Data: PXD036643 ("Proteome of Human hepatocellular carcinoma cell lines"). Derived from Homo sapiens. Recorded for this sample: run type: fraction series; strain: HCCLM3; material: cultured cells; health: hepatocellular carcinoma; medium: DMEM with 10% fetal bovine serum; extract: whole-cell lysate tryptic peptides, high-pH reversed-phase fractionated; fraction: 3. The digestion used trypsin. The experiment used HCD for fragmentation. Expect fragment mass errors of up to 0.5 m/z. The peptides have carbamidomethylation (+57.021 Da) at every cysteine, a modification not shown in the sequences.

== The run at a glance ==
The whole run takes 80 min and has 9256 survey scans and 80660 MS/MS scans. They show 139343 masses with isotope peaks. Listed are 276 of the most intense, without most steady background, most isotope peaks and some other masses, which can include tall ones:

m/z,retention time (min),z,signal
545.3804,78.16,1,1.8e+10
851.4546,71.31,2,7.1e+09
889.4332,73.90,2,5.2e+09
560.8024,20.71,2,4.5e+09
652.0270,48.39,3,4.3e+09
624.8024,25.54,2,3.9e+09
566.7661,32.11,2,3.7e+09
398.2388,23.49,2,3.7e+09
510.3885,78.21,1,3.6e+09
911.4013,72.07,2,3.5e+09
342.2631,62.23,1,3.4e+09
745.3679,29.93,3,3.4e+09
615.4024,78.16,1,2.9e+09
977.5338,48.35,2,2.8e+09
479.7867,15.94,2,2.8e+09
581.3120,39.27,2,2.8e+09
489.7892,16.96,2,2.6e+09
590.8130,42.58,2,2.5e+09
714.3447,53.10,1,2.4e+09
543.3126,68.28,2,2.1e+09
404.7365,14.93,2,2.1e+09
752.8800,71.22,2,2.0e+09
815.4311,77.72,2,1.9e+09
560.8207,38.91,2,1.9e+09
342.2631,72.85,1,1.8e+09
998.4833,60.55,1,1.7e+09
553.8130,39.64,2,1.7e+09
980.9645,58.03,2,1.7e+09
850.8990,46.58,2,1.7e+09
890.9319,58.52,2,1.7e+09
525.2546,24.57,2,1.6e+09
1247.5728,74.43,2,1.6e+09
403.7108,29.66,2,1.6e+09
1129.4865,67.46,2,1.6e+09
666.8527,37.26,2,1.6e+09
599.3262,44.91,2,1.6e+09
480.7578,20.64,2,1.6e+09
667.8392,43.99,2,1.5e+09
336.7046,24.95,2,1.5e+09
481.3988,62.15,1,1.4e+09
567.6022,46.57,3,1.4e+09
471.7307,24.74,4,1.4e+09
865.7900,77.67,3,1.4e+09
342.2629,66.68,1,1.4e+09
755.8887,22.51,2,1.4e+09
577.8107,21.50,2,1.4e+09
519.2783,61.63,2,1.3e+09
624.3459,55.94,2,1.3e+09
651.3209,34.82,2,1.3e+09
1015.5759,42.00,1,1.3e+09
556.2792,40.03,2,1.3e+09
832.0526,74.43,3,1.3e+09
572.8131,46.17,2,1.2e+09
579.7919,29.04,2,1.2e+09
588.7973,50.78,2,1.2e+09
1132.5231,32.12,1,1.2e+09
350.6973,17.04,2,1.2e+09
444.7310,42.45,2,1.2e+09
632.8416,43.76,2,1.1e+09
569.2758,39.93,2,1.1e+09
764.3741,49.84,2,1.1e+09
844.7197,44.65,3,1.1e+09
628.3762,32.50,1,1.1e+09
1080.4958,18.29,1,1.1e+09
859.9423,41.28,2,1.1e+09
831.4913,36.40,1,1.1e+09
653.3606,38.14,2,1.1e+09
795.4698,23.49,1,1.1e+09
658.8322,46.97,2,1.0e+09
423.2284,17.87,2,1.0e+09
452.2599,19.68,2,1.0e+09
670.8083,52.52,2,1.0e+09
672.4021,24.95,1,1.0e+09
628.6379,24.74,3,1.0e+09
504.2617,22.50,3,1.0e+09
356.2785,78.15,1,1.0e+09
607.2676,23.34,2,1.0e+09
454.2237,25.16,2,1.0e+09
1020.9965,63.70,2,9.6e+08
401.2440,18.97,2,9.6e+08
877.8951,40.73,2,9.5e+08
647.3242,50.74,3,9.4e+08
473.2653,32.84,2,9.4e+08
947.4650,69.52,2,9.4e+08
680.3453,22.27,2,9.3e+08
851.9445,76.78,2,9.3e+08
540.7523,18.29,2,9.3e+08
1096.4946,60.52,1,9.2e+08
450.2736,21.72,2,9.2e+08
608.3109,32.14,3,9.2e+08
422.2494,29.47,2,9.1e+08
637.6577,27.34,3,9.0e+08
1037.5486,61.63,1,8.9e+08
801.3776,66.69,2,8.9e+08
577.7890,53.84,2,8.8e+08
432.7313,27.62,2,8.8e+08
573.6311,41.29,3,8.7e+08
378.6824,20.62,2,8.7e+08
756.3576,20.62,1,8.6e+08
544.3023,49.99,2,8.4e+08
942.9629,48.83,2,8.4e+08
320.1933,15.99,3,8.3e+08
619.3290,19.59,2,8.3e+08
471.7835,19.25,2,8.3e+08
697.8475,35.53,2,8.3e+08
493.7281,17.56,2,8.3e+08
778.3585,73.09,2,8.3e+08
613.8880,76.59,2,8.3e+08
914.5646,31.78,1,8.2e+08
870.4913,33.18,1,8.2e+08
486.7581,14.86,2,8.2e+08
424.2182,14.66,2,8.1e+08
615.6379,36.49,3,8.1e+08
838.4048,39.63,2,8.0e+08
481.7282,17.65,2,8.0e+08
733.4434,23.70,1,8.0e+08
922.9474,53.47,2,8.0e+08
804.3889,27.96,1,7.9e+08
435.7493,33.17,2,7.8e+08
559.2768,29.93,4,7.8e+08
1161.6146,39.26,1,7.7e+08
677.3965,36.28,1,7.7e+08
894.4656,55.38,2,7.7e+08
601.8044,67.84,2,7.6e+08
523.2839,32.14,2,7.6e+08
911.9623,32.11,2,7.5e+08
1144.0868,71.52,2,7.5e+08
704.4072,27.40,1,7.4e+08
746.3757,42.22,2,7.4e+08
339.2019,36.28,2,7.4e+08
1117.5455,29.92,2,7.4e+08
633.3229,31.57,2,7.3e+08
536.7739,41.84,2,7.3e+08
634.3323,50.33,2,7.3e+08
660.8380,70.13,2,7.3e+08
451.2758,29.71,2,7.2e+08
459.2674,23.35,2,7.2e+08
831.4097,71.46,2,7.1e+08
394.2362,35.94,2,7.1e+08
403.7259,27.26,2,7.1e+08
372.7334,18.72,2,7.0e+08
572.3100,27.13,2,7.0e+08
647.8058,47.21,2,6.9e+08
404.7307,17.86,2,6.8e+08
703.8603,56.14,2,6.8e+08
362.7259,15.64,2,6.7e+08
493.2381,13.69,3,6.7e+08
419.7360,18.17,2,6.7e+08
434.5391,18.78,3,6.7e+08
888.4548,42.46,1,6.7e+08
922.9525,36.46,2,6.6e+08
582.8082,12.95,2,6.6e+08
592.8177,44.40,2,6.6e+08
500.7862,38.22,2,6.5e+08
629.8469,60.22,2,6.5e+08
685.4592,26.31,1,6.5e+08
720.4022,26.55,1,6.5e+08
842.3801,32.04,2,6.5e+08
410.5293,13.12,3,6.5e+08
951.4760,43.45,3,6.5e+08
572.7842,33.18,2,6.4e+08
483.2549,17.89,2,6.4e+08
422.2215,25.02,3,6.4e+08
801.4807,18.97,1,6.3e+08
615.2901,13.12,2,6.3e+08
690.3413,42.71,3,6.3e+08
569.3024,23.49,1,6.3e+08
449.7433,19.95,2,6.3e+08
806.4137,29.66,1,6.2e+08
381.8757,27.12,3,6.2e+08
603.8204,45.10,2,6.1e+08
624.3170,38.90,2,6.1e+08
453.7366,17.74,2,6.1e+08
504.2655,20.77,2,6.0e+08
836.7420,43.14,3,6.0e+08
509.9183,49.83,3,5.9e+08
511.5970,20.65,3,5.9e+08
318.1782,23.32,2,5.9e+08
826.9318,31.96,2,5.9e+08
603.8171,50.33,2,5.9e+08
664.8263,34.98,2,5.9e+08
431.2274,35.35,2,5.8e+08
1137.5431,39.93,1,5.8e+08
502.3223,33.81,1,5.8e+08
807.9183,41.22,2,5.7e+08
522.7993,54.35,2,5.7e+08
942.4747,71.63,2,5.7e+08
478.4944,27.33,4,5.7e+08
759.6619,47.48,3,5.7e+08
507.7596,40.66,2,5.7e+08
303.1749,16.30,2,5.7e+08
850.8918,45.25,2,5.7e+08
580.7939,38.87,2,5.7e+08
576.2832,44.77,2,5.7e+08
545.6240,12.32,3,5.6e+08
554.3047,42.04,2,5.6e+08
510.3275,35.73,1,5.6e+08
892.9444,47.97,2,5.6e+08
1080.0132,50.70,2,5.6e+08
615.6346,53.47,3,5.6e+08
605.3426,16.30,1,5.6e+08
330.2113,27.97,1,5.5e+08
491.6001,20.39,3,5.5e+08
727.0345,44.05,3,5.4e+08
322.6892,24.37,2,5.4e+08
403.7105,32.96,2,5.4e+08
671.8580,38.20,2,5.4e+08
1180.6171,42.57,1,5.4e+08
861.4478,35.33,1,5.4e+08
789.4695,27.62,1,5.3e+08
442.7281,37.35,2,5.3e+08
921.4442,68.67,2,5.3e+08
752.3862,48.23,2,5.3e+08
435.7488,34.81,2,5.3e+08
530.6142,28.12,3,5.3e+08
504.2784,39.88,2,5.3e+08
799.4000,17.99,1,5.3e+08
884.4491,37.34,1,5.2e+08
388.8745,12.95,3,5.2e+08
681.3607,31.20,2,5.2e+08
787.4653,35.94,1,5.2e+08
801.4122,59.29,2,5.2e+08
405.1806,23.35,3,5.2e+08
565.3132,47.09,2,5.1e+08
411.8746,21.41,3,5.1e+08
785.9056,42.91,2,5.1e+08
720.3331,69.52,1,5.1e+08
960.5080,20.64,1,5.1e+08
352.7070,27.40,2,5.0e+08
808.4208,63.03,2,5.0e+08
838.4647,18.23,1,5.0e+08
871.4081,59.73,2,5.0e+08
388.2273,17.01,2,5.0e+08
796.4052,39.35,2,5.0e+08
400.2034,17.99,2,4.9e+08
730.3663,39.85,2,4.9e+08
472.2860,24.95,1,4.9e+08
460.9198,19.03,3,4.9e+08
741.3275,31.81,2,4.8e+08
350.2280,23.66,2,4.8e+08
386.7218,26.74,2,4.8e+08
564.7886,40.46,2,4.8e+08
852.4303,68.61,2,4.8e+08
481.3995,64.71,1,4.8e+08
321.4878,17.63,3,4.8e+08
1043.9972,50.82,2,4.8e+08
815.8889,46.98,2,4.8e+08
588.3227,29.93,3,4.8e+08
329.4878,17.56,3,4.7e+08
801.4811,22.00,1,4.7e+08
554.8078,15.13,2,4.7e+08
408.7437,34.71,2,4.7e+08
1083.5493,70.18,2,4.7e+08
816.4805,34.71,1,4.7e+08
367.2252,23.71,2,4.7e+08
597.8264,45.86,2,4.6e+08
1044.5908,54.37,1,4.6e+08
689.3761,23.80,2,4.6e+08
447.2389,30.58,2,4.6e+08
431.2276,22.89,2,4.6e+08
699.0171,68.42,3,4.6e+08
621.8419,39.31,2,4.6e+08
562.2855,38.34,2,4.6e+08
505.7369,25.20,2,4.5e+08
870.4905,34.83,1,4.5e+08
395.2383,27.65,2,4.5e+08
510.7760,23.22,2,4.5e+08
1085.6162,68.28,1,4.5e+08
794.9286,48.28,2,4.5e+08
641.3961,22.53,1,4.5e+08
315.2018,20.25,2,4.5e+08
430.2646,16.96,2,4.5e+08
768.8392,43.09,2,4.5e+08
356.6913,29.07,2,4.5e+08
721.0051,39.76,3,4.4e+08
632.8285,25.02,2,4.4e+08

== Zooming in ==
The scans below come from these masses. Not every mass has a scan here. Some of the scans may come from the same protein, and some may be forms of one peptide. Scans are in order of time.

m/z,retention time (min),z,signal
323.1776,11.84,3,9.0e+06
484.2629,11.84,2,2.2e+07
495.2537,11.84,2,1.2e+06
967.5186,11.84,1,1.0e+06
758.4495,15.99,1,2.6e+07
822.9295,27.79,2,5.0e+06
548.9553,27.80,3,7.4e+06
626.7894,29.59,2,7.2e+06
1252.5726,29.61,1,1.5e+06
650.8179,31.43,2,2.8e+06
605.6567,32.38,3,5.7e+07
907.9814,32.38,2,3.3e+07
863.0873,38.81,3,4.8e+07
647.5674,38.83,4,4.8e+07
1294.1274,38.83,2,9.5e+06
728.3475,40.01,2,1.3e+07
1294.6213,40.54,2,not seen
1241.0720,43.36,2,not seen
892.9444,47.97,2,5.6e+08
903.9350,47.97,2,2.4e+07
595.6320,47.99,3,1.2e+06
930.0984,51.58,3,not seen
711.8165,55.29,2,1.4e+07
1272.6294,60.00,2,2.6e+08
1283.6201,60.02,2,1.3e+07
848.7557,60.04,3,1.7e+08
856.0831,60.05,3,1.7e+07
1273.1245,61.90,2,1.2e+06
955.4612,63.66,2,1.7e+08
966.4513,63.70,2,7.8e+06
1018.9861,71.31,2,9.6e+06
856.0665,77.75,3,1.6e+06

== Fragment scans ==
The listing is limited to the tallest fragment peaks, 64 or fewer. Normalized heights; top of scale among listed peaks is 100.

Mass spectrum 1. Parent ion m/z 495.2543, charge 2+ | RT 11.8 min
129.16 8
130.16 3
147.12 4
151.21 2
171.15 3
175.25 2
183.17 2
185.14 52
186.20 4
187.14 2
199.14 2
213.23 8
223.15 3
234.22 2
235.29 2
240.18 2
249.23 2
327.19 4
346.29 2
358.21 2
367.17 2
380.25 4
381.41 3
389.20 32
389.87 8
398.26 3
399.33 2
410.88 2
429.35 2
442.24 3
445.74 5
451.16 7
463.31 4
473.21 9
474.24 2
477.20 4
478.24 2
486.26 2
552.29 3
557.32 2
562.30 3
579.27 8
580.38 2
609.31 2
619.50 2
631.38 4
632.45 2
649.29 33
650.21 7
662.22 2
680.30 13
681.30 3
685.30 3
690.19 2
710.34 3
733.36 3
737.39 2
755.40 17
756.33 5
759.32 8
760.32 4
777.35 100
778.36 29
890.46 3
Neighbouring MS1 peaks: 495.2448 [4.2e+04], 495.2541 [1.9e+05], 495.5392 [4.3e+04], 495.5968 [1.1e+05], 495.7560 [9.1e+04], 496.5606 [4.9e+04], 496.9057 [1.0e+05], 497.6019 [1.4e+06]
Best hit: VLPTHDASK plus a sodium ion in place of a proton (+21.982 Da), site not determined
Confidence in the match: probable
Protein: Filamin-A (FLNA, P21333)
Fragment matches:
777.35 y7
185.14 a2
389.20 y7++
778.36 y7 13C
680.30 y6
579.27 y5
759.32 y7-H2O
213.23 b2
129.16 y1-H2O
445.74 y8++
147.12 y1
681.30 y6 13C
890.46 y8
685.30 b6
442.24 y4
562.30 y5-NH3
662.22 y6-H2O
234.22 y2
580.38 y5 13C
486.26 parent-H2O++

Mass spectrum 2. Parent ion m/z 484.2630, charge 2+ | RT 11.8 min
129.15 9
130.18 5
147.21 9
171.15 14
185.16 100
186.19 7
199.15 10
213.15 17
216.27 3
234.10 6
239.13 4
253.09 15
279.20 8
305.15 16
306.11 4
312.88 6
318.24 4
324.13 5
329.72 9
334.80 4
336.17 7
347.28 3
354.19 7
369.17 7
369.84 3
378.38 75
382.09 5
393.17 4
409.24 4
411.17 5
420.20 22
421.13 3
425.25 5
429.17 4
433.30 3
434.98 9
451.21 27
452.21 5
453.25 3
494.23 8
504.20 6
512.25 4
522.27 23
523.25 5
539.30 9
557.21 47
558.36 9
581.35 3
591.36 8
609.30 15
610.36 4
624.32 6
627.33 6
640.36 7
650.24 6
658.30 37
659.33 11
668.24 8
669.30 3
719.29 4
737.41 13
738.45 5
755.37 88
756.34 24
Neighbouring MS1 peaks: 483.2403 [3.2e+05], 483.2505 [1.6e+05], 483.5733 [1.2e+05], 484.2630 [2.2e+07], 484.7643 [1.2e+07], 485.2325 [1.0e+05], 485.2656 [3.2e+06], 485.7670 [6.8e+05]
Against scan 1, the neutral mass is about 21.98 Da lighter. The peaks in common include scan 1's b2, y1 and y2. Moved by the same mass, divided by the ion's charge: that scan's y4 to 420.20, y5 to 557.21, y6 to 658.30, y7 to 755.37, y7++ to 378.38.
Best hit: VLPTHDASK
Confidence in the match: secure
Protein: Filamin-A (FLNA, P21333)
Fragment matches:
185.16 a2
755.37 y7
378.38 y7++
557.21 y5
658.30 y6
756.34 y7 13C
420.20 y4
213.15 b2
305.15 y3
737.41 y7-H2O
659.33 y6 13C
434.98 y8++
558.36 y5 13C
539.30 y5-H2O
329.72 y6++
147.21 y1
129.15 y1-H2O
640.36 y6-H2O
234.10 y2
738.45 y7-H2O 13C
393.17 b4-H2O
421.13 y4 13C

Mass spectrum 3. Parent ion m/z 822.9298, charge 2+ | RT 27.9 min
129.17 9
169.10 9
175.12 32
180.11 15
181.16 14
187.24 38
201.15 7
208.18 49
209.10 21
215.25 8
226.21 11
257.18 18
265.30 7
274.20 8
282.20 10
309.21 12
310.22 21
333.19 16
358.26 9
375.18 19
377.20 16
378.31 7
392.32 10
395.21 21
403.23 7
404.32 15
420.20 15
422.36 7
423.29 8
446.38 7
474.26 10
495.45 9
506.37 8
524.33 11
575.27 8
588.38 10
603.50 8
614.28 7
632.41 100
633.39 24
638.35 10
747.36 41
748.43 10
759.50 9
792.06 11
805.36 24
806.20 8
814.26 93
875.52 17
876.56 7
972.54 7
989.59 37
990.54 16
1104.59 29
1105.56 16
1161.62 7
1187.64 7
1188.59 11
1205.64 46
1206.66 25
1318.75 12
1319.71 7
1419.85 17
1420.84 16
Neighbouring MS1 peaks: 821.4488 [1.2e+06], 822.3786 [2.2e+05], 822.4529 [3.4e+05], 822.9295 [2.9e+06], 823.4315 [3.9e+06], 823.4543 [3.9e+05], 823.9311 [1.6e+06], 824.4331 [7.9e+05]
Best hit: QPTITDNKDGTVTVR
Confidence in the match: secure
Protein: Filamin-A (FLNA, P21333)
Fragment matches:
632.41 y6
814.26 parent-H2O++
208.18 b2-H2O
1205.64 y11
747.36 y7
989.59 y9
175.12 y1
1104.59 y10
1206.66 y11 13C
633.39 y6 13C
310.22 b3-NH3
375.18 y3
257.18 y2-NH3
1419.85 y13
875.52 y8
990.54 y9 13C
1105.56 y10 13C
1420.84 y13 13C
309.21 b3-H2O
1318.75 y12
1188.59 y11-NH3
524.33 b5-NH3
226.21 b2
474.26 y4
748.43 y7 13C
638.35 b6-H2O
358.26 y3-NH3
495.45 y9++
274.20 y2
575.27 y5
423.29 b4-NH3
603.50 y11++
422.36 b4-H2O
1319.71 y12 13C
972.54 y9-NH3
614.28 y6-H2O
1187.64 y11-H2O
876.56 y8 13C

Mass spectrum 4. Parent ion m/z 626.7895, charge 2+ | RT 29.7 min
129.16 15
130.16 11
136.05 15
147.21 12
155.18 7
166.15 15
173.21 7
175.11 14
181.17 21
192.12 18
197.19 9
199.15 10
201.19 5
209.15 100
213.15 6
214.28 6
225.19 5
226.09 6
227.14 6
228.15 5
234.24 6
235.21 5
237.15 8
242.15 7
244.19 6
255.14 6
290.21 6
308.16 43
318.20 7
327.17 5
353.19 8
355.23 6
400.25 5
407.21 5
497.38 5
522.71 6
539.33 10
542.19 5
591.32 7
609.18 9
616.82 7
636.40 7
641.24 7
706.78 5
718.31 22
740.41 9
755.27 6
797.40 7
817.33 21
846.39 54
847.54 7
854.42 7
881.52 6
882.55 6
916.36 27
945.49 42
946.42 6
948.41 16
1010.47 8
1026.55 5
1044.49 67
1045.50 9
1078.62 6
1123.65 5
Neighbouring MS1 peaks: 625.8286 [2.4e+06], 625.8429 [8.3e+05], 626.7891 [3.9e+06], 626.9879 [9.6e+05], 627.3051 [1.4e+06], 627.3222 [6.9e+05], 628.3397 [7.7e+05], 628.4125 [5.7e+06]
Best hit: AHVVPCFDASK + a sodium ion in place of a proton (+21.982 Da) (site open)
Confidence in the match: probable
Protein: Filamin-A (FLNA, P21333)
Fragment matches:
209.15 b2
1044.49 y9
846.39 y7
308.16 b3
945.49 y8
181.17 a2
192.12 b2-NH3
948.41 b8
129.16 y1-H2O
147.21 y1
1045.50 y9 13C
636.40 a6
591.32 y10++
847.54 y7 13C
234.24 y2
946.42 y8 13C
290.21 b3-H2O
1026.55 y9-H2O
407.21 b4

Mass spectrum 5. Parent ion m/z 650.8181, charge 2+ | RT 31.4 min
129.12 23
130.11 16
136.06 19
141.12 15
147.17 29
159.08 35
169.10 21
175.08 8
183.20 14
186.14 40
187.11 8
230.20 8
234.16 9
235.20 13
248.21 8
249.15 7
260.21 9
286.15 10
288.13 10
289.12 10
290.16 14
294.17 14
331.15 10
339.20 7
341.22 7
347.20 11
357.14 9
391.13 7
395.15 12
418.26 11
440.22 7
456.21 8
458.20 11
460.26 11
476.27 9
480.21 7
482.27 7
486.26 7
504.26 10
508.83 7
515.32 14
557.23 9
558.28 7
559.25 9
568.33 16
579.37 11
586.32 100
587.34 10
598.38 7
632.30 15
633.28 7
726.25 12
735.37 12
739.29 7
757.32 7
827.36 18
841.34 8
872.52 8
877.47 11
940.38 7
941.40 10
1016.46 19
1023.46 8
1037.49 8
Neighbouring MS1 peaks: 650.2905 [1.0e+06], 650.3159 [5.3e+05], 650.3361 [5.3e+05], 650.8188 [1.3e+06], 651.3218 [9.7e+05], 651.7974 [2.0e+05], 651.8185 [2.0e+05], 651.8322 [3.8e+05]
Best hit: ANVGSHCDLSLK
Confidence in the match: secure
Protein: Filamin-A (FLNA, P21333)
Fragment matches:
186.14 b2
147.17 y1
129.12 y1-H2O
169.10 b2-NH3
1016.46 y9
726.25 b7
735.37 y6
460.26 y4
347.20 y3
941.40 y8-H2O
260.21 y2
841.34 b8
1023.46 b10-H2O
872.52 y7
508.83 y9++
480.21 y8++

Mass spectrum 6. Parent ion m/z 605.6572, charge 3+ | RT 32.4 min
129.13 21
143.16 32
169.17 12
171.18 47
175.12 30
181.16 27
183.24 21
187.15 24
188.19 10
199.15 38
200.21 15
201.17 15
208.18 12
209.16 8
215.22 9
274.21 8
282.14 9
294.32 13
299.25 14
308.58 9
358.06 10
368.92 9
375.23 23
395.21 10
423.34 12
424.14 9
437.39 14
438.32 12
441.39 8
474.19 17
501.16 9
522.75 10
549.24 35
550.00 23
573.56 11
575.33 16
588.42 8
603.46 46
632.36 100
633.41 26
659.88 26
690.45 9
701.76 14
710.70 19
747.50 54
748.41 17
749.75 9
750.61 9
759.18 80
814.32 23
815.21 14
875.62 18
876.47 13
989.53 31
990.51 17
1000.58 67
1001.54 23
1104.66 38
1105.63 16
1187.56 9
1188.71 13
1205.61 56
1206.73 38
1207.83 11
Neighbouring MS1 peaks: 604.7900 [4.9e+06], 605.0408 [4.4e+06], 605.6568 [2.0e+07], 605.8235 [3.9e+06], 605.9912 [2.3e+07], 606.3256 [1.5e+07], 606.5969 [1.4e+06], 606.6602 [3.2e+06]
Relative to scan 3, the neutral mass is about 170.10 Da heavier. Shared peaks include that scan's y5, y6, y7, y8, y9, y10, y11 and y11++.
Best hit: VAQPTITDNKDGTVTVR
Confidence in the match: secure
Protein: Filamin-A (FLNA, P21333)
Fragment matches:
632.36 y6
759.18 y14++
1205.61 y11
747.50 y7
171.18 b2
603.46 y11++
1104.66 y10
1206.73 y11 13C
549.24 y15+++
143.16 a2
989.53 y9
175.12 y1
633.41 y6 13C
659.88 y12++
375.23 y3
710.70 y13++
875.62 y8
748.41 y7 13C
990.51 y9 13C
474.19 y4 or y13+++
575.33 y5
1105.63 y10 13C
299.25 b3
876.47 y8 13C
1187.56 y11-H2O
282.14 b3-NH3
274.21 y2

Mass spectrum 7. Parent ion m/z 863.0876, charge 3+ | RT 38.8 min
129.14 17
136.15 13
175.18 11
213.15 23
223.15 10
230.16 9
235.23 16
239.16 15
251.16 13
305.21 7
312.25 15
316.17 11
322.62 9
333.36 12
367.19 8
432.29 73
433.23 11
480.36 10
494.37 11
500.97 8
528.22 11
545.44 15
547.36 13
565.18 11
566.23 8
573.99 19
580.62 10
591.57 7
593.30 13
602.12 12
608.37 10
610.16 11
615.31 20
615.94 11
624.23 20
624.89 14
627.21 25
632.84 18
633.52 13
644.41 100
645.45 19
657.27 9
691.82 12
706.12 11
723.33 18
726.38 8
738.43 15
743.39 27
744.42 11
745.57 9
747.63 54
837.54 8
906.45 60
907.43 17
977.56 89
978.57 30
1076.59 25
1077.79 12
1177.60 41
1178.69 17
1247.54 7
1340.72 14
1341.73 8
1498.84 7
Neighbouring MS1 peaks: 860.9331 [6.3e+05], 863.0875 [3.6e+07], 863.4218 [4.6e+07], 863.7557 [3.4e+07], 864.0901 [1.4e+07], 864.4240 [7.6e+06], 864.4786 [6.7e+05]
Best hit: KTHIQDNHDGTYTVAYVPDVTGR
Confidence in the match: secure
Protein: Filamin-A (FLNA, P21333)
Fragment matches:
644.41 y6
977.56 y9
432.29 y4
906.45 y8
747.63 b13-H2O++
1177.60 y11
978.57 y9 13C
743.39 y7
627.21 y6-NH3
1076.59 y10
213.15 b2-NH3
615.31 b11-H2O++
624.23 b11++
645.45 y6 13C
573.99 b10++
723.33 b6
907.43 y8 13C
545.44 b9++
1340.72 y12
136.15 imm. Y
547.36 y5
433.23 y4 13C
744.42 y7 13C
316.17 y3-NH3
175.18 y1
706.12 b12++
608.37 b5
480.36 b4
230.16 b2
322.62 y6++
367.19 b3
726.38 y7-NH3
1341.73 y12 13C
837.54 b7
1498.84 y14
1247.54 b11

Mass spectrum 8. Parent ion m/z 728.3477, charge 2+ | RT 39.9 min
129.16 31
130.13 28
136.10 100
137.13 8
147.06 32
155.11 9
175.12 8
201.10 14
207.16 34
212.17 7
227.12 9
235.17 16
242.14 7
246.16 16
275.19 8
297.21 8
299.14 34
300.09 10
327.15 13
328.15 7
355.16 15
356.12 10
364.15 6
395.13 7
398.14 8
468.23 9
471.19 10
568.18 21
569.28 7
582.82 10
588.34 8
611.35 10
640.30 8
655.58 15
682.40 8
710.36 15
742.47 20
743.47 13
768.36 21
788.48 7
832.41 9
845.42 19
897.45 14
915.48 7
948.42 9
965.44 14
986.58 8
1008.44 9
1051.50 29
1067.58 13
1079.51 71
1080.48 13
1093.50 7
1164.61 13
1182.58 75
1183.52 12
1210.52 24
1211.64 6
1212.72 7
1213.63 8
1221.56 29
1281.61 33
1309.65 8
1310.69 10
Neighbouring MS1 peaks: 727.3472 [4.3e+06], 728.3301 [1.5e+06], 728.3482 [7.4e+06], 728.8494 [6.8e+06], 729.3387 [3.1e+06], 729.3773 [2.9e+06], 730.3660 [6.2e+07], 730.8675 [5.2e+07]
Best hit: AYGPGIEPTGNMVK + a sodium ion in place of a proton (+21.982 Da) (site open)
Confidence in the match: probable
Protein: Filamin-A (FLNA, P21333)
Fragment matches:
136.10 imm. Y
1182.58 a12
1079.51 b11
207.16 a2
1281.61 a13
147.06 y1
129.16 y1-H2O
1051.50 a11
1221.56 y12
1210.52 b12
235.17 b2
246.16 y2
710.36 b7
897.45 y8
965.44 b10
1164.61 y11
1067.58 y10
1080.48 b11 13C
582.82 y11++
611.35 y12++
1309.65 b13
1211.64 b12 13C

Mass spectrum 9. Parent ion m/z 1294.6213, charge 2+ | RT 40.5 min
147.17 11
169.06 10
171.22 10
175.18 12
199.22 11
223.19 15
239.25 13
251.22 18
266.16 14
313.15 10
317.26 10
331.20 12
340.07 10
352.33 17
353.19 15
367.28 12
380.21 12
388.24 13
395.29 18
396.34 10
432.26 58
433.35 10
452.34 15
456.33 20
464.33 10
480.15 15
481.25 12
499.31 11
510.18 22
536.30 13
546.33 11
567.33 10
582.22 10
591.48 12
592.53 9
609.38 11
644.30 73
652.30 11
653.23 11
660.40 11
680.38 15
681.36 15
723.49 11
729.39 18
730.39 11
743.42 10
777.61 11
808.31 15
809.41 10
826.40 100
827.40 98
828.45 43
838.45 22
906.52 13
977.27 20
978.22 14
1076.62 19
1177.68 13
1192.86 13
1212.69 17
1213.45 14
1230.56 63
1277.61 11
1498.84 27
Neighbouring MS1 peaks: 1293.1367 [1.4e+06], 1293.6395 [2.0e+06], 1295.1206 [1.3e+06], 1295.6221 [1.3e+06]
Relative to scan 7, the neutral mass is about 0.99 Da heavier. Shared peaks include scan 7's y1, y4, y6, y7, y8, y10, y11 and y14.
Best hit: KTHIQDN(deam)HDGTYTVAYVPDVTGR
Confidence in the match: probable
Not ruled out: KTHIQ(deam)DNHDGTYTVAYVPDVTGR - outside chance
The doubt is over which residue is modified.
Protein: Filamin-A (FLNA, P21333)
Fragment matches under the best match:
644.30 y6
1230.56 y22++ or b11-H2O
432.26 y4
1498.84 y14
838.45 b7
1076.62 y10
480.15 b4
452.34 a4
1177.68 y11
906.52 y8
175.18 y1
367.28 b3
723.49 b6
433.35 y4 13C
743.42 y7

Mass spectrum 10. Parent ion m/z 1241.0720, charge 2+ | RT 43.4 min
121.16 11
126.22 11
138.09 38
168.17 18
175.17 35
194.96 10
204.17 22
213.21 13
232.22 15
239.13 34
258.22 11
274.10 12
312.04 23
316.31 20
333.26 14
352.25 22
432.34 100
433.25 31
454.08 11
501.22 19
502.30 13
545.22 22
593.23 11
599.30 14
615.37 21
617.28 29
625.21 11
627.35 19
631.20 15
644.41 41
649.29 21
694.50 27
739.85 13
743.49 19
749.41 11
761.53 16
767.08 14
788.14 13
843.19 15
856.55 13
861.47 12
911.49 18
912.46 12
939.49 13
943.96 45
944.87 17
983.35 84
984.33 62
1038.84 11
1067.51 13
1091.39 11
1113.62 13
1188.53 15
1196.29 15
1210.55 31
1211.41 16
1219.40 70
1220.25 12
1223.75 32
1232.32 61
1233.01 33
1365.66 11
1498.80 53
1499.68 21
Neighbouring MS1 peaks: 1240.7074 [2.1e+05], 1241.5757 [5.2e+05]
Compared with scan 7, the neutral mass is about 106.11 Da lighter. Recurring here: that scan's y1, y4, y6, y7 and y14.
Best hit: THIQDNHDGTYTVAYVPDVTGR plus a sodium ion in place of a proton (+21.982 Da), site not determined
Confidence in the match: probable
Protein: Filamin-A (FLNA, P21333)
Fragment matches:
432.34 y4
983.35 b8
984.33 b8 13C
1232.32 parent-H2O++
1498.80 y14
943.96 y17++
644.41 y6
175.17 y1
239.13 b2
1233.01 parent-NH3++
433.25 y4 13C
352.25 b3
1499.68 y14 13C
627.35 y6-NH3
743.49 y7
232.22 y2
333.26 y3

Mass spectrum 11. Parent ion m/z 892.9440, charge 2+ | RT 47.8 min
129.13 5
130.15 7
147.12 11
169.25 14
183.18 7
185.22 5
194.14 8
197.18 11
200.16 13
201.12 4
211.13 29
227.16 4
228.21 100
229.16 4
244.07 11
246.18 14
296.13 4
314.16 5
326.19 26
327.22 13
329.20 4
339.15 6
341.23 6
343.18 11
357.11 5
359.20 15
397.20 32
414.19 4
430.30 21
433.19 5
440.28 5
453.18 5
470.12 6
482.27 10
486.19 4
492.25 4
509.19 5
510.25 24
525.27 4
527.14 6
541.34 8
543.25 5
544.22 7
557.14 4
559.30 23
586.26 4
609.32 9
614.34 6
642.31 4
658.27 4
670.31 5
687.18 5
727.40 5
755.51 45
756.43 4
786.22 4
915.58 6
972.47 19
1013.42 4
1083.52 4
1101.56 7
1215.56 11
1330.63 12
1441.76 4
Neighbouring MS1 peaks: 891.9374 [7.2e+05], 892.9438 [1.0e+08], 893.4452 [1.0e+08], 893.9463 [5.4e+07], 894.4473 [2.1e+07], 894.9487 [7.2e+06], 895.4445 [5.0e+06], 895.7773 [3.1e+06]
Best hit: VQVQDNEGCPVEALVK
Confidence in the match: secure
Protein: Filamin-A (FLNA, P21333)
Fragment matches:
228.21 b2 or y2-H2O
755.51 y7
211.13 b2-NH3
559.30 y5
430.30 y4
972.47 y9
359.20 y3
246.18 y2
200.16 a2
327.22 b3
1330.63 y12
147.12 y1
1215.56 y11
541.34 y5-H2O
1101.56 y10
130.15 y1-NH3
915.58 y8
341.23 y3-H2O
129.13 y1-H2O
1083.52 y10-H2O
1013.42 b9-NH3
756.43 y7 13C
658.27 y6

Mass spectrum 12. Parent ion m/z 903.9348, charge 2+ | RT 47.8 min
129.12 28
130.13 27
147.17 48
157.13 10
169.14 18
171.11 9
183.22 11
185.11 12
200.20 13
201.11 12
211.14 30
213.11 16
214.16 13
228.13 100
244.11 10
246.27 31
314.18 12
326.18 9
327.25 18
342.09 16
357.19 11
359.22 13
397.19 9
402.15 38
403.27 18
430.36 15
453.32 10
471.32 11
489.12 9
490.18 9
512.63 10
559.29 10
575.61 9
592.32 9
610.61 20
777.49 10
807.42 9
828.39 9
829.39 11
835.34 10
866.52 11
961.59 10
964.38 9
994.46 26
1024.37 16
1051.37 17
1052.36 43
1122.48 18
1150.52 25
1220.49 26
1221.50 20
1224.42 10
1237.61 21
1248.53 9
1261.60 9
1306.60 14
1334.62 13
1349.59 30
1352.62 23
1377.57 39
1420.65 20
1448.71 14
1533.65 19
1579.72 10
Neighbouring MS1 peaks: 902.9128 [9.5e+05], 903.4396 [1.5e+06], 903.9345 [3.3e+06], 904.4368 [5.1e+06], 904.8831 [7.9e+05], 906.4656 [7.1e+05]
Against scan 11, the neutral mass is about 21.98 Da heavier. Shared peaks include scan 11's b3, y1, y2, y3, y4 and y5. Moved by the same mass: that scan's y11 to 1237.61, y12 to 1352.62.
Best hit: VQVQDNEGCPVEALVK plus a sodium ion in place of a proton (+21.982 Da), site not determined
Confidence in the match: probable
Protein: Filamin-A (FLNA, P21333)
Fragment matches:
228.13 b2
147.17 y1
1052.36 b9
1377.57 b12
246.27 y2
211.14 b2-NH3
1349.59 a12
129.12 y1-H2O
1352.62 y12
1237.61 y11
1420.65 a13
327.25 b3
430.36 y4
1448.71 b13
200.20 a2
359.22 y3
1334.62 y12-H2O
1579.72 y14
835.34 b7
559.29 y5
807.42 a7
1248.53 b11

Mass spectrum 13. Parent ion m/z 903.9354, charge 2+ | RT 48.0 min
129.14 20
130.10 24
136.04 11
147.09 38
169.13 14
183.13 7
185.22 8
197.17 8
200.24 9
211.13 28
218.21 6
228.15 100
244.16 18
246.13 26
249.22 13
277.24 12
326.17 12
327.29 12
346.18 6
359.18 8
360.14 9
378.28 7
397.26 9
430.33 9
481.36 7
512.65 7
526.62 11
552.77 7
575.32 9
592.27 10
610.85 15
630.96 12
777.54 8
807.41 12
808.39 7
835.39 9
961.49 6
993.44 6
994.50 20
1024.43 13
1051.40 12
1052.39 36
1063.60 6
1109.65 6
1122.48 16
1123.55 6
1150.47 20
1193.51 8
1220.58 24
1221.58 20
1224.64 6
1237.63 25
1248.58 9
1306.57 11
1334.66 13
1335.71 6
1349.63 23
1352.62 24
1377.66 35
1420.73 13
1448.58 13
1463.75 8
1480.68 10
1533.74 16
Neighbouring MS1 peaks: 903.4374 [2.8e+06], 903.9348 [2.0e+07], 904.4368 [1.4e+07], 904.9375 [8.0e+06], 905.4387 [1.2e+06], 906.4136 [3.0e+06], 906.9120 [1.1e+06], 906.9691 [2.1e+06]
The same precursor as scan 12 and at about the same time. Recurring here: that scan's b12, b13, y1, y2, y3, y4, y11 and y12.
Best hit: VQVQDNEGCPVEALVK and a sodium ion in place of a proton (+21.982 Da), position not fixed by the fragments
Confidence in the match: probable
Protein: Filamin-A (FLNA, P21333)
Fragment matches:
228.15 b2
147.09 y1
1052.39 b9
1377.66 b12
211.13 b2-NH3
246.13 y2
1237.63 y11
1352.62 y12
1220.58 y11-NH3 or a11
130.10 y1-NH3
129.14 y1-H2O
1533.74 a14
1024.43 a9
1334.66 y12-H2O
1448.58 b13
807.41 a7
1480.68 y13
200.24 a2
430.33 y4
1248.58 b11
835.39 b7
359.18 y3
1463.75 y13-NH3
1335.71 y12-H2O 13C

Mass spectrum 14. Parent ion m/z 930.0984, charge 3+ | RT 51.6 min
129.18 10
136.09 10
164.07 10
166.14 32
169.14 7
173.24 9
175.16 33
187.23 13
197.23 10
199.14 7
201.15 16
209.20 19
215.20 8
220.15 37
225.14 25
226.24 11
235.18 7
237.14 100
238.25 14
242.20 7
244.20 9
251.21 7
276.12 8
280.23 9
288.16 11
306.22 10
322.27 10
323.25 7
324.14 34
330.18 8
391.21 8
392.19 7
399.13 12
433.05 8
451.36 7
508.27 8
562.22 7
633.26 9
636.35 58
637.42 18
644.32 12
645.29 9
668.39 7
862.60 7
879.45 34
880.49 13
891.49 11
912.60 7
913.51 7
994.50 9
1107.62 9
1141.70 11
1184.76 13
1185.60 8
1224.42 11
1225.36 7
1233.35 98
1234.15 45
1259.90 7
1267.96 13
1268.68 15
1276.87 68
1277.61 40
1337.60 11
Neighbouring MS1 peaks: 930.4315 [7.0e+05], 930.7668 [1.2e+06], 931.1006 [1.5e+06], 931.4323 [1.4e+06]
Best hit: VHSPSGALEECYVTEIDQDKYAVR and a sodium ion in place of a proton (+21.982 Da), position not fixed by the fragments
Confidence in the match: uncertain
Protein: Filamin-A (FLNA, P21333), if the peptide is right
Fragment matches:
237.14 b2
1233.35 y21++
1276.87 y22++
636.35 y5 or b7
324.14 b3
879.45 y7
175.16 y1
209.20 a2
1184.76 y20++
880.49 y7 13C
891.49 y14++
136.09 imm. Y
306.22 b3-H2O
1107.62 y9
173.24 y3++
994.50 y8

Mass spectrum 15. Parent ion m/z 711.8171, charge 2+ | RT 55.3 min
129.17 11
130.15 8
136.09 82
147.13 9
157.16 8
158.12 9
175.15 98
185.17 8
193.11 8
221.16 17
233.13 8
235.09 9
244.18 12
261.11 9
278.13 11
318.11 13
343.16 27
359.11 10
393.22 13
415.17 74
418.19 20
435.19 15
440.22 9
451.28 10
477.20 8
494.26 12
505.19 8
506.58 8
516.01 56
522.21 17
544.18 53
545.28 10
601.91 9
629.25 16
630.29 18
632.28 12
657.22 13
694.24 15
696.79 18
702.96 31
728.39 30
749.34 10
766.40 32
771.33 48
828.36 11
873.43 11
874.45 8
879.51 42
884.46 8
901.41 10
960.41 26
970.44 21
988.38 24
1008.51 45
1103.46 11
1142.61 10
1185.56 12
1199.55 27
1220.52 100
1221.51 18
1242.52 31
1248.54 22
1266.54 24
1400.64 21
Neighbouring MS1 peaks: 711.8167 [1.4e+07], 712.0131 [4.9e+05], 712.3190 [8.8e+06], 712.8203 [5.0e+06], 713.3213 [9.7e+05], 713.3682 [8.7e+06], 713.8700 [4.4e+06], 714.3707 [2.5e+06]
Best hit: YGGDEIPFSPYR with a sodium ion in place of a proton (+21.982 Da) (unlocalised)
Confidence in the match: probable
Protein: Filamin-A (FLNA, P21333)
Fragment matches:
175.15 y1
415.17 b4
544.18 b5
1008.51 y8
879.51 y7
766.40 y6
702.96 parent-H2O++
1242.52 y11-NH3
960.41 a9
988.38 b9
1248.54 b11
970.44 b9-H2O
418.19 y3-NH3
630.29 y11++
221.16 b2
522.21 y4
629.25 a6
435.19 y3
657.22 b6
1185.56 y10-NH3
278.13 b3
873.43 a8
901.41 b8
749.34 y6-NH3
545.28 b5 13C
440.22 y7++
601.91 y10++
158.12 y1-NH3
261.11 b3-NH3
193.11 a2
157.16 y1-H2O
505.19 y4-NH3

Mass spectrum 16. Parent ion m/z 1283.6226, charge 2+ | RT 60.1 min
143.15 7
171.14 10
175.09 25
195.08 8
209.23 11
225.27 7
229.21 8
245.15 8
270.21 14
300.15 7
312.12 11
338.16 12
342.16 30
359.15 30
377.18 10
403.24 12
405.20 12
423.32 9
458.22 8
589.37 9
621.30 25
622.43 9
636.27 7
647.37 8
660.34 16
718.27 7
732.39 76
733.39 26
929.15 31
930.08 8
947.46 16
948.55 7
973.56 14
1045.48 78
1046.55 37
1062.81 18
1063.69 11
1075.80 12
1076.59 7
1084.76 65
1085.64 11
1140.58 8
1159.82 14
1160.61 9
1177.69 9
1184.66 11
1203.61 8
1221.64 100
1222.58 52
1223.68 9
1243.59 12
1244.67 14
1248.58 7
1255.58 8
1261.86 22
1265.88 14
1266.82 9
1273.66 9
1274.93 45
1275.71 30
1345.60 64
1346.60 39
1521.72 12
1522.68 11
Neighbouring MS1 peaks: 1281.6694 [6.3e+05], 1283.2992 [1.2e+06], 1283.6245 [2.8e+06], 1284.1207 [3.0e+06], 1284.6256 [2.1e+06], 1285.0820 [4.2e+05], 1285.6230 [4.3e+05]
Best hit: GLVEPVDVVDNADGTQTVNYVPSR + a sodium ion in place of a proton (+21.982 Da) (site open)
Confidence in the match: probable
Protein: Filamin-A (FLNA, P21333)
Fragment matches:
1221.64 y11
1045.48 b10
732.39 b7
1345.60 b13
1222.58 y11 13C
1274.93 parent-H2O++
1346.60 b13 13C
1046.55 b10 13C
342.16 y3-NH3
359.15 y3
733.39 b7 13C
175.09 y1
621.30 y5
270.21 b3
1521.72 y14
403.24 b4-H2O
1522.68 y14 13C
171.14 b2
589.37 a6
622.43 y5 13C
245.15 y2-NH3
458.22 y4
1255.58 y23++
1203.61 y11-H2O
718.27 y6-NH3
143.15 a2

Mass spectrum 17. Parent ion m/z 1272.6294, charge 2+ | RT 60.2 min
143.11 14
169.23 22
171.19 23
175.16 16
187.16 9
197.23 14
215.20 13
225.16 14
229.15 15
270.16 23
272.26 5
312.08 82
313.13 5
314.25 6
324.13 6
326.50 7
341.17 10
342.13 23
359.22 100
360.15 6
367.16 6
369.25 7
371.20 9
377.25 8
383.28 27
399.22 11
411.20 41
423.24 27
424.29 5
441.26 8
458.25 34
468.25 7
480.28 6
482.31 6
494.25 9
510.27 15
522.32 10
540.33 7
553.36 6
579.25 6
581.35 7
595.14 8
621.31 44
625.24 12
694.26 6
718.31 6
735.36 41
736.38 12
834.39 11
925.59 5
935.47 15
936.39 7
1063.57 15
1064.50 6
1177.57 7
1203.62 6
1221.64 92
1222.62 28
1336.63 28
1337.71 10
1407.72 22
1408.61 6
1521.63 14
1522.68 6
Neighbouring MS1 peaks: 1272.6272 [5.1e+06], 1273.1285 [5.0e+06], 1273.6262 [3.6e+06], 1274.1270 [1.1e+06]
Against scan 16, the neutral mass is about 21.99 Da lighter. Shared peaks include scan 16's b2, b3, y1, y3, y4, y5, y11 and y14.
Best hit: GLVEPVDVVDNADGTQTVNYVPSR
Confidence in the match: secure
Protein: Filamin-A (FLNA, P21333)
Fragment matches:
359.22 y3
1221.64 y11
621.31 y5
735.36 y6
458.25 y4
1222.62 y11 13C
1336.63 y12
270.16 b3
342.13 y3-NH3
171.19 b2
1407.72 y13
175.16 y1
1063.57 y9
935.47 y8
1521.63 y14
143.11 a2
736.38 y6 13C
399.22 b4
834.39 y7
341.17 y3-H2O
1337.71 y12 13C
371.20 a4
441.26 y4-NH3
936.39 y8 13C
468.25 a5
718.31 y6-NH3
1203.62 y11-H2O
1522.68 y14 13C
360.15 y3 13C
1064.50 y9 13C
1408.61 y13 13C

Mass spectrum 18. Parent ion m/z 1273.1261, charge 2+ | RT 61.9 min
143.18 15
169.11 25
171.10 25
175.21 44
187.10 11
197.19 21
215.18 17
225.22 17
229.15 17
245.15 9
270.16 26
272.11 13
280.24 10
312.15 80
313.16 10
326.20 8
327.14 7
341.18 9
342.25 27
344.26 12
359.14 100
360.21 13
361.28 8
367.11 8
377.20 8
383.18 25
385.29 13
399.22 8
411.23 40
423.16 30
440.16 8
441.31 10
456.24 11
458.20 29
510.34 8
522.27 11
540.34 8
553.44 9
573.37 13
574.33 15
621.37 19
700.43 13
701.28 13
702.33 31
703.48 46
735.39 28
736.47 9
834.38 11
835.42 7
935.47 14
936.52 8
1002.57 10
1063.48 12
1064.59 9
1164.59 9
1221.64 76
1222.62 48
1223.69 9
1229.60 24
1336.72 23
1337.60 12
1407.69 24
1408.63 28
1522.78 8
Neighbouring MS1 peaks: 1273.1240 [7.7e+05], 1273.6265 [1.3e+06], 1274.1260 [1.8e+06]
Relative to scan 17, this peptide measures about 0.99 Da heavier. The peaks in common include that scan's y5, y6, y7, y8, y9, y11, y12 and y13.
Best hit: GLVEPVDVVDN(deam)ADGTQTVNYVPSR
Confidence in the match: probable
Protein: Filamin-A (FLNA, P21333)
Fragment matches:
359.14 y3
1221.64 y11
1222.62 y11 13C
175.21 y1
458.20 y4
735.39 y6
342.25 y3-NH3
270.16 b3
171.10 b2
1407.69 y13
1336.72 y12
621.37 y5
143.18 a2
935.47 y8
360.21 y3 13C
1063.48 y9
1337.60 y12 13C
834.38 y7
441.31 y4-NH3
245.15 y2-NH3
1064.59 y9 13C
1164.59 y10
341.18 y3-H2O
736.47 y6 13C
936.52 y8 13C
1522.78 y14
399.22 b4
835.42 y7 13C

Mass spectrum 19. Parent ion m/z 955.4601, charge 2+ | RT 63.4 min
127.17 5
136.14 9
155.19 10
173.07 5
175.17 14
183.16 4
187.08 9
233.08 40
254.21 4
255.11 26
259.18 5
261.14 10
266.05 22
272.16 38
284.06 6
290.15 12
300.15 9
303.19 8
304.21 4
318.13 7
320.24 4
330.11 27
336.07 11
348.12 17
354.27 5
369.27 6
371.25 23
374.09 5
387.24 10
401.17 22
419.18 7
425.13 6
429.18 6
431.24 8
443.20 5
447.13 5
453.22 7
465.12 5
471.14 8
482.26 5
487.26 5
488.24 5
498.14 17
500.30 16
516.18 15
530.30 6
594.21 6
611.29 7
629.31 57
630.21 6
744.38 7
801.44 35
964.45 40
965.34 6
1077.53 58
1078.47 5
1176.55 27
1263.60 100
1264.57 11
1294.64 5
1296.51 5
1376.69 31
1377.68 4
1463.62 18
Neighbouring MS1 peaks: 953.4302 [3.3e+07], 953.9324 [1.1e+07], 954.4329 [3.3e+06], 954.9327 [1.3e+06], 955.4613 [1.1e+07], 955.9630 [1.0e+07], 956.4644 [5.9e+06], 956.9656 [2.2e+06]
Best hit: EGPYSISVLYGDEEVPR
Confidence in the match: secure
Protein: Filamin-A (FLNA, P21333)
Fragment matches:
1263.60 y11
1077.53 y9
629.31 y5
964.45 y8
272.16 y2
801.44 y7
1376.69 y12
1176.55 y10
255.11 y2-NH3
371.25 y3
266.05 b3-H2O
1463.62 y13
500.30 y4
516.18 b5-H2O
175.17 y1
1264.57 y11 13C
136.14 imm. Y
187.08 b2
419.18 a4
611.29 y5-H2O
744.38 y6
630.21 y5 13C
284.06 b3
530.30 y9-H2O++
965.34 y8 13C
429.18 b4-H2O
354.27 y3-NH3
1078.47 y9 13C
447.13 b4
482.26 y4-H2O
1377.68 y12 13C
254.21 y2-H2O

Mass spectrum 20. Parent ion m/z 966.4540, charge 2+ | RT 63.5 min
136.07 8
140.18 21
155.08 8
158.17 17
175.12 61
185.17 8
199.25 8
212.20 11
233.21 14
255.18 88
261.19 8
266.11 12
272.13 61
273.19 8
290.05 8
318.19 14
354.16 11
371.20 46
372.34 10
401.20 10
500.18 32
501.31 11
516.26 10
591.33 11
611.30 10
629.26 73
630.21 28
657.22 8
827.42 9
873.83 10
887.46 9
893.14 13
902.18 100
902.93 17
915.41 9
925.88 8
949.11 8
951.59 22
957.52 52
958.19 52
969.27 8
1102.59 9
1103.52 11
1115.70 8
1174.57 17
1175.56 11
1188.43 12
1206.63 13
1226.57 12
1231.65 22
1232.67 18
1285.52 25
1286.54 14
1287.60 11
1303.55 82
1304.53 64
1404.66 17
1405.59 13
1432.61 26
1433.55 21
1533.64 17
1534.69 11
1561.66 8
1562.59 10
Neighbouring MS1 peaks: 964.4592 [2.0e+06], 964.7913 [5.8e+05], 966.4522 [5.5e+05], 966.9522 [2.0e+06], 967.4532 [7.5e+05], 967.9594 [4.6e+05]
Best hit: unidentified

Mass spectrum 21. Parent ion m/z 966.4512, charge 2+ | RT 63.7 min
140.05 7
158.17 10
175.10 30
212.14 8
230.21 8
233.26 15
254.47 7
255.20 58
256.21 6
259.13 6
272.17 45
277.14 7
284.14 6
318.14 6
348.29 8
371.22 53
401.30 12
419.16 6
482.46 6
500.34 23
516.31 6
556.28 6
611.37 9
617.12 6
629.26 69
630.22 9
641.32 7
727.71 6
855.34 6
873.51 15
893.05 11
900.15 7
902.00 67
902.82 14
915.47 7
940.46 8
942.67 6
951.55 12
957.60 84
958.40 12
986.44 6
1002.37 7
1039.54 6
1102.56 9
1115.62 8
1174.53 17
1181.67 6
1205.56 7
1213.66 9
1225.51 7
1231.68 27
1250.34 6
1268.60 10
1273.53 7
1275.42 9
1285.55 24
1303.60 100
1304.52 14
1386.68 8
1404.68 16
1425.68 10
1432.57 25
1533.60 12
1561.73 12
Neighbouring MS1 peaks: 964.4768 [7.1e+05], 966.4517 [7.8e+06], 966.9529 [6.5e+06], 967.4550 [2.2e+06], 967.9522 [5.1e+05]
Against scan 19, this peptide measures about 21.98 Da heavier. Shared peaks include that scan's b3, y1, y2, y3, y4 and y5. Shifted by that mass: scan 19's y8 to 986.44, y11 to 1285.55.
Best hit: EGPYSISVLYGDEEVPR with a sodium ion in place of a proton (+21.982 Da); the site is not settled
Confidence in the match: probable
Protein: Filamin-A (FLNA, P21333)
Fragment matches:
1303.60 b12
957.60 parent-H2O++
629.26 y5
902.00 y16++
255.20 y2-NH3
371.22 y3
272.17 y2
175.10 y1
1432.57 b13
1285.55 y11
500.34 y4
873.51 y15++
1304.52 b12 13C
1561.73 b14
893.05 y16-H2O++
158.17 y1-NH3
1268.60 y11-NH3
630.22 y5 13C
611.37 y5-H2O
986.44 y8
516.31 b5-H2O
1181.67 y10-NH3
284.14 b3
419.16 a4

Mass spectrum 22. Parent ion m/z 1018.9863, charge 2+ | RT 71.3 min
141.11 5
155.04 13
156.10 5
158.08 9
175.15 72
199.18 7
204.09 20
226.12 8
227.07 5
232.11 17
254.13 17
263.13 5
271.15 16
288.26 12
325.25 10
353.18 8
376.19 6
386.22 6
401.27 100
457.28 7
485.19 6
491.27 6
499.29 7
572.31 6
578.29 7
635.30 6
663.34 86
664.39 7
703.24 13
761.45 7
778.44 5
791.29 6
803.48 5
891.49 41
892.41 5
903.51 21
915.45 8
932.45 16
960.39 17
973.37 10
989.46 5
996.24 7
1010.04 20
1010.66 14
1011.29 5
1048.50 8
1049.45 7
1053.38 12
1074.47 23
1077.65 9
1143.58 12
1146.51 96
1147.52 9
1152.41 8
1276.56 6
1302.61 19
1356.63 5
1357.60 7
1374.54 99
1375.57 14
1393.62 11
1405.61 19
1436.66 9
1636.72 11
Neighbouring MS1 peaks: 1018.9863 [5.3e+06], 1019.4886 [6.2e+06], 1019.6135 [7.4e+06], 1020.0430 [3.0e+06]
Best hit: CAPGVVGPAEADIDFDIIR + a sodium ion in place of a proton (+21.982 Da) (site open)
Confidence in the match: probable
Protein: Filamin-A (FLNA, P21333)
Fragment matches:
401.27 y3
1374.54 b14
1146.51 b12
663.34 y5
175.15 y1
891.49 y7
903.51 y17++
204.09 a2
1010.04 parent-H2O++
232.11 b2
960.39 b10
271.15 y2-NH3
932.45 a10
1375.57 b14 13C
288.26 y2
1636.72 b16
1077.65 y9
1436.66 y13-NH3
1147.52 b12 13C
158.08 y1-NH3
499.29 y4-NH3
664.39 y5 13C
457.28 a5
1357.60 b14-NH3
761.45 y6-NH3
791.29 b9-H2O
485.19 b5
386.22 b4
989.46 y8-NH3
892.41 y7 13C
778.44 y6
1356.63 b14-H2O

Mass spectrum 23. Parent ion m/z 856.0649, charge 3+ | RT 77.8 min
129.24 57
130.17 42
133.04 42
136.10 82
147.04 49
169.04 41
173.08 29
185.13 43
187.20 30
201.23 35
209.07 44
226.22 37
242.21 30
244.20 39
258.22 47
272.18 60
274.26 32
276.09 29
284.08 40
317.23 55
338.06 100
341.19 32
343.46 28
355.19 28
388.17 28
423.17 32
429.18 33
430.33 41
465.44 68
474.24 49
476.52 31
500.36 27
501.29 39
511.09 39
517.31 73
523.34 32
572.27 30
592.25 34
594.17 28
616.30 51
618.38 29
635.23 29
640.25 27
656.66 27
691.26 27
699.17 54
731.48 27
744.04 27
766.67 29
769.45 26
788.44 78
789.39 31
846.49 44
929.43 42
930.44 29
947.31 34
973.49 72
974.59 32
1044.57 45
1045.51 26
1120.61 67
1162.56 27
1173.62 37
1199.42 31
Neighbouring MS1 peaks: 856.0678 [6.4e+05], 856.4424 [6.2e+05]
Best hit: AHEPTYFTVDCAEAGQGDVSIGIK via the M+1 peak
Confidence in the match: probable
Protein: Filamin-A (FLNA, P21333)
Fragment matches:
338.06 b3
136.10 imm. Y
788.44 y8
517.31 y5
973.49 y10
317.23 y3
616.30 y6
474.24 b8++
147.04 y1
1044.57 y11
209.07 b2
846.49 b7
929.43 b8-H2O
430.33 y4
1173.62 y12
947.31 b8
974.59 y10 13C
789.39 y8 13C
930.44 b8-H2O 13C
731.48 y7
500.36 y5-NH3
1045.51 y11 13C

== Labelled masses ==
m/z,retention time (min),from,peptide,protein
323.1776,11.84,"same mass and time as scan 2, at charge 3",VLPTHDASK,FLNA
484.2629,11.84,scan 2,VLPTHDASK,FLNA
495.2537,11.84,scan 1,"VLPTHDASK and a sodium ion in place of a proton (+21.982 Da), position not fixed by the fragments",FLNA
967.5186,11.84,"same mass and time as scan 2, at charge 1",VLPTHDASK,FLNA
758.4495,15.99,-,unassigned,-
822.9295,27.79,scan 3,QPTITDNKDGTVTVR,FLNA
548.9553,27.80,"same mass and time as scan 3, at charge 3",QPTITDNKDGTVTVR,FLNA
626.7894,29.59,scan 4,"AHVVPCFDASK plus a sodium ion in place of a proton (+21.982 Da), site not determined",FLNA
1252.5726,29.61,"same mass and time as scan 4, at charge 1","AHVVPCFDASK and a sodium ion in place of a proton (+21.982 Da), position not fixed by the fragments",FLNA
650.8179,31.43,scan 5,ANVGSHCDLSLK,FLNA
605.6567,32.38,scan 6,VAQPTITDNKDGTVTVR,FLNA
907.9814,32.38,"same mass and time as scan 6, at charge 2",VAQPTITDNKDGTVTVR,FLNA
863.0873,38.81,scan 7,KTHIQDNHDGTYTVAYVPDVTGR,FLNA
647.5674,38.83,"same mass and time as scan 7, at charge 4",KTHIQDNHDGTYTVAYVPDVTGR,FLNA
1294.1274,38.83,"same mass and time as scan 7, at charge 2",KTHIQDNHDGTYTVAYVPDVTGR,FLNA
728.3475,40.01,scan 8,"AYGPGIEPTGNMVK, carrying a sodium ion in place of a proton (+21.982 Da) at an undetermined site",FLNA
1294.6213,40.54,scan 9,KTHIQDN(deam)HDGTYTVAYVPDVTGR (site uncertain),FLNA
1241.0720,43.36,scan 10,THIQDNHDGTYTVAYVPDVTGR + a sodium ion in place of a proton (+21.982 Da) (site open),FLNA
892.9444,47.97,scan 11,VQVQDNEGCPVEALVK,FLNA
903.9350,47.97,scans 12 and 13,VQVQDNEGCPVEALVK with a sodium ion in place of a proton (+21.982 Da) (unlocalised),FLNA
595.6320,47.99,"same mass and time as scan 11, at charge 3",VQVQDNEGCPVEALVK,FLNA
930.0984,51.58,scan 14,VHSPSGALEECYVTEIDQDKYAVR + a sodium ion in place of a proton (+21.982 Da) (site open) (only a guess),"FLNA, if the peptide is right"
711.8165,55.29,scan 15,"YGGDEIPFSPYR plus a sodium ion in place of a proton (+21.982 Da), site not determined",FLNA
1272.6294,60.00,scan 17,GLVEPVDVVDNADGTQTVNYVPSR,FLNA
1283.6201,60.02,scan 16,"GLVEPVDVVDNADGTQTVNYVPSR plus a sodium ion in place of a proton (+21.982 Da), site not determined",FLNA
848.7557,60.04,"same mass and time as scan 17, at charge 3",GLVEPVDVVDNADGTQTVNYVPSR,FLNA
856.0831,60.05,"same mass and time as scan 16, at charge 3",GLVEPVDVVDNADGTQTVNYVPSR with a sodium ion in place of a proton (+21.982 Da); the site is not settled,FLNA
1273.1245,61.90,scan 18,GLVEPVDVVDN(deam)ADGTQTVNYVPSR,FLNA
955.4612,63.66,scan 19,EGPYSISVLYGDEEVPR,FLNA
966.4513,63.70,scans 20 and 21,"EGPYSISVLYGDEEVPR, carrying a sodium ion in place of a proton (+21.982 Da) at an undetermined site",FLNA
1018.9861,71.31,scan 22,CAPGVVGPAEADIDFDIIR + a sodium ion in place of a proton (+21.982 Da) (site open),FLNA
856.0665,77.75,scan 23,AHEPTYFTVDCAEAGQGDVSIGIK via the M+1 peak,FLNA

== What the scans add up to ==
- Scans 1, 2, 3, 4, 5, 6, 7, 8, 9, 10, 11, 12, 13, 15, 16, 17, 18, 19, 21, 22 and 23: 14 peptides of Filamin-A (FLNA, P21333). These scans cover residues 286-299, 709-724, 786-828, 1152-1162, 1492-1532, 1539-1547, 1593-1615, 1622-1633, 1815-1831 and 2154-2165 of its 2647 residues. Scan 14 may belong here too.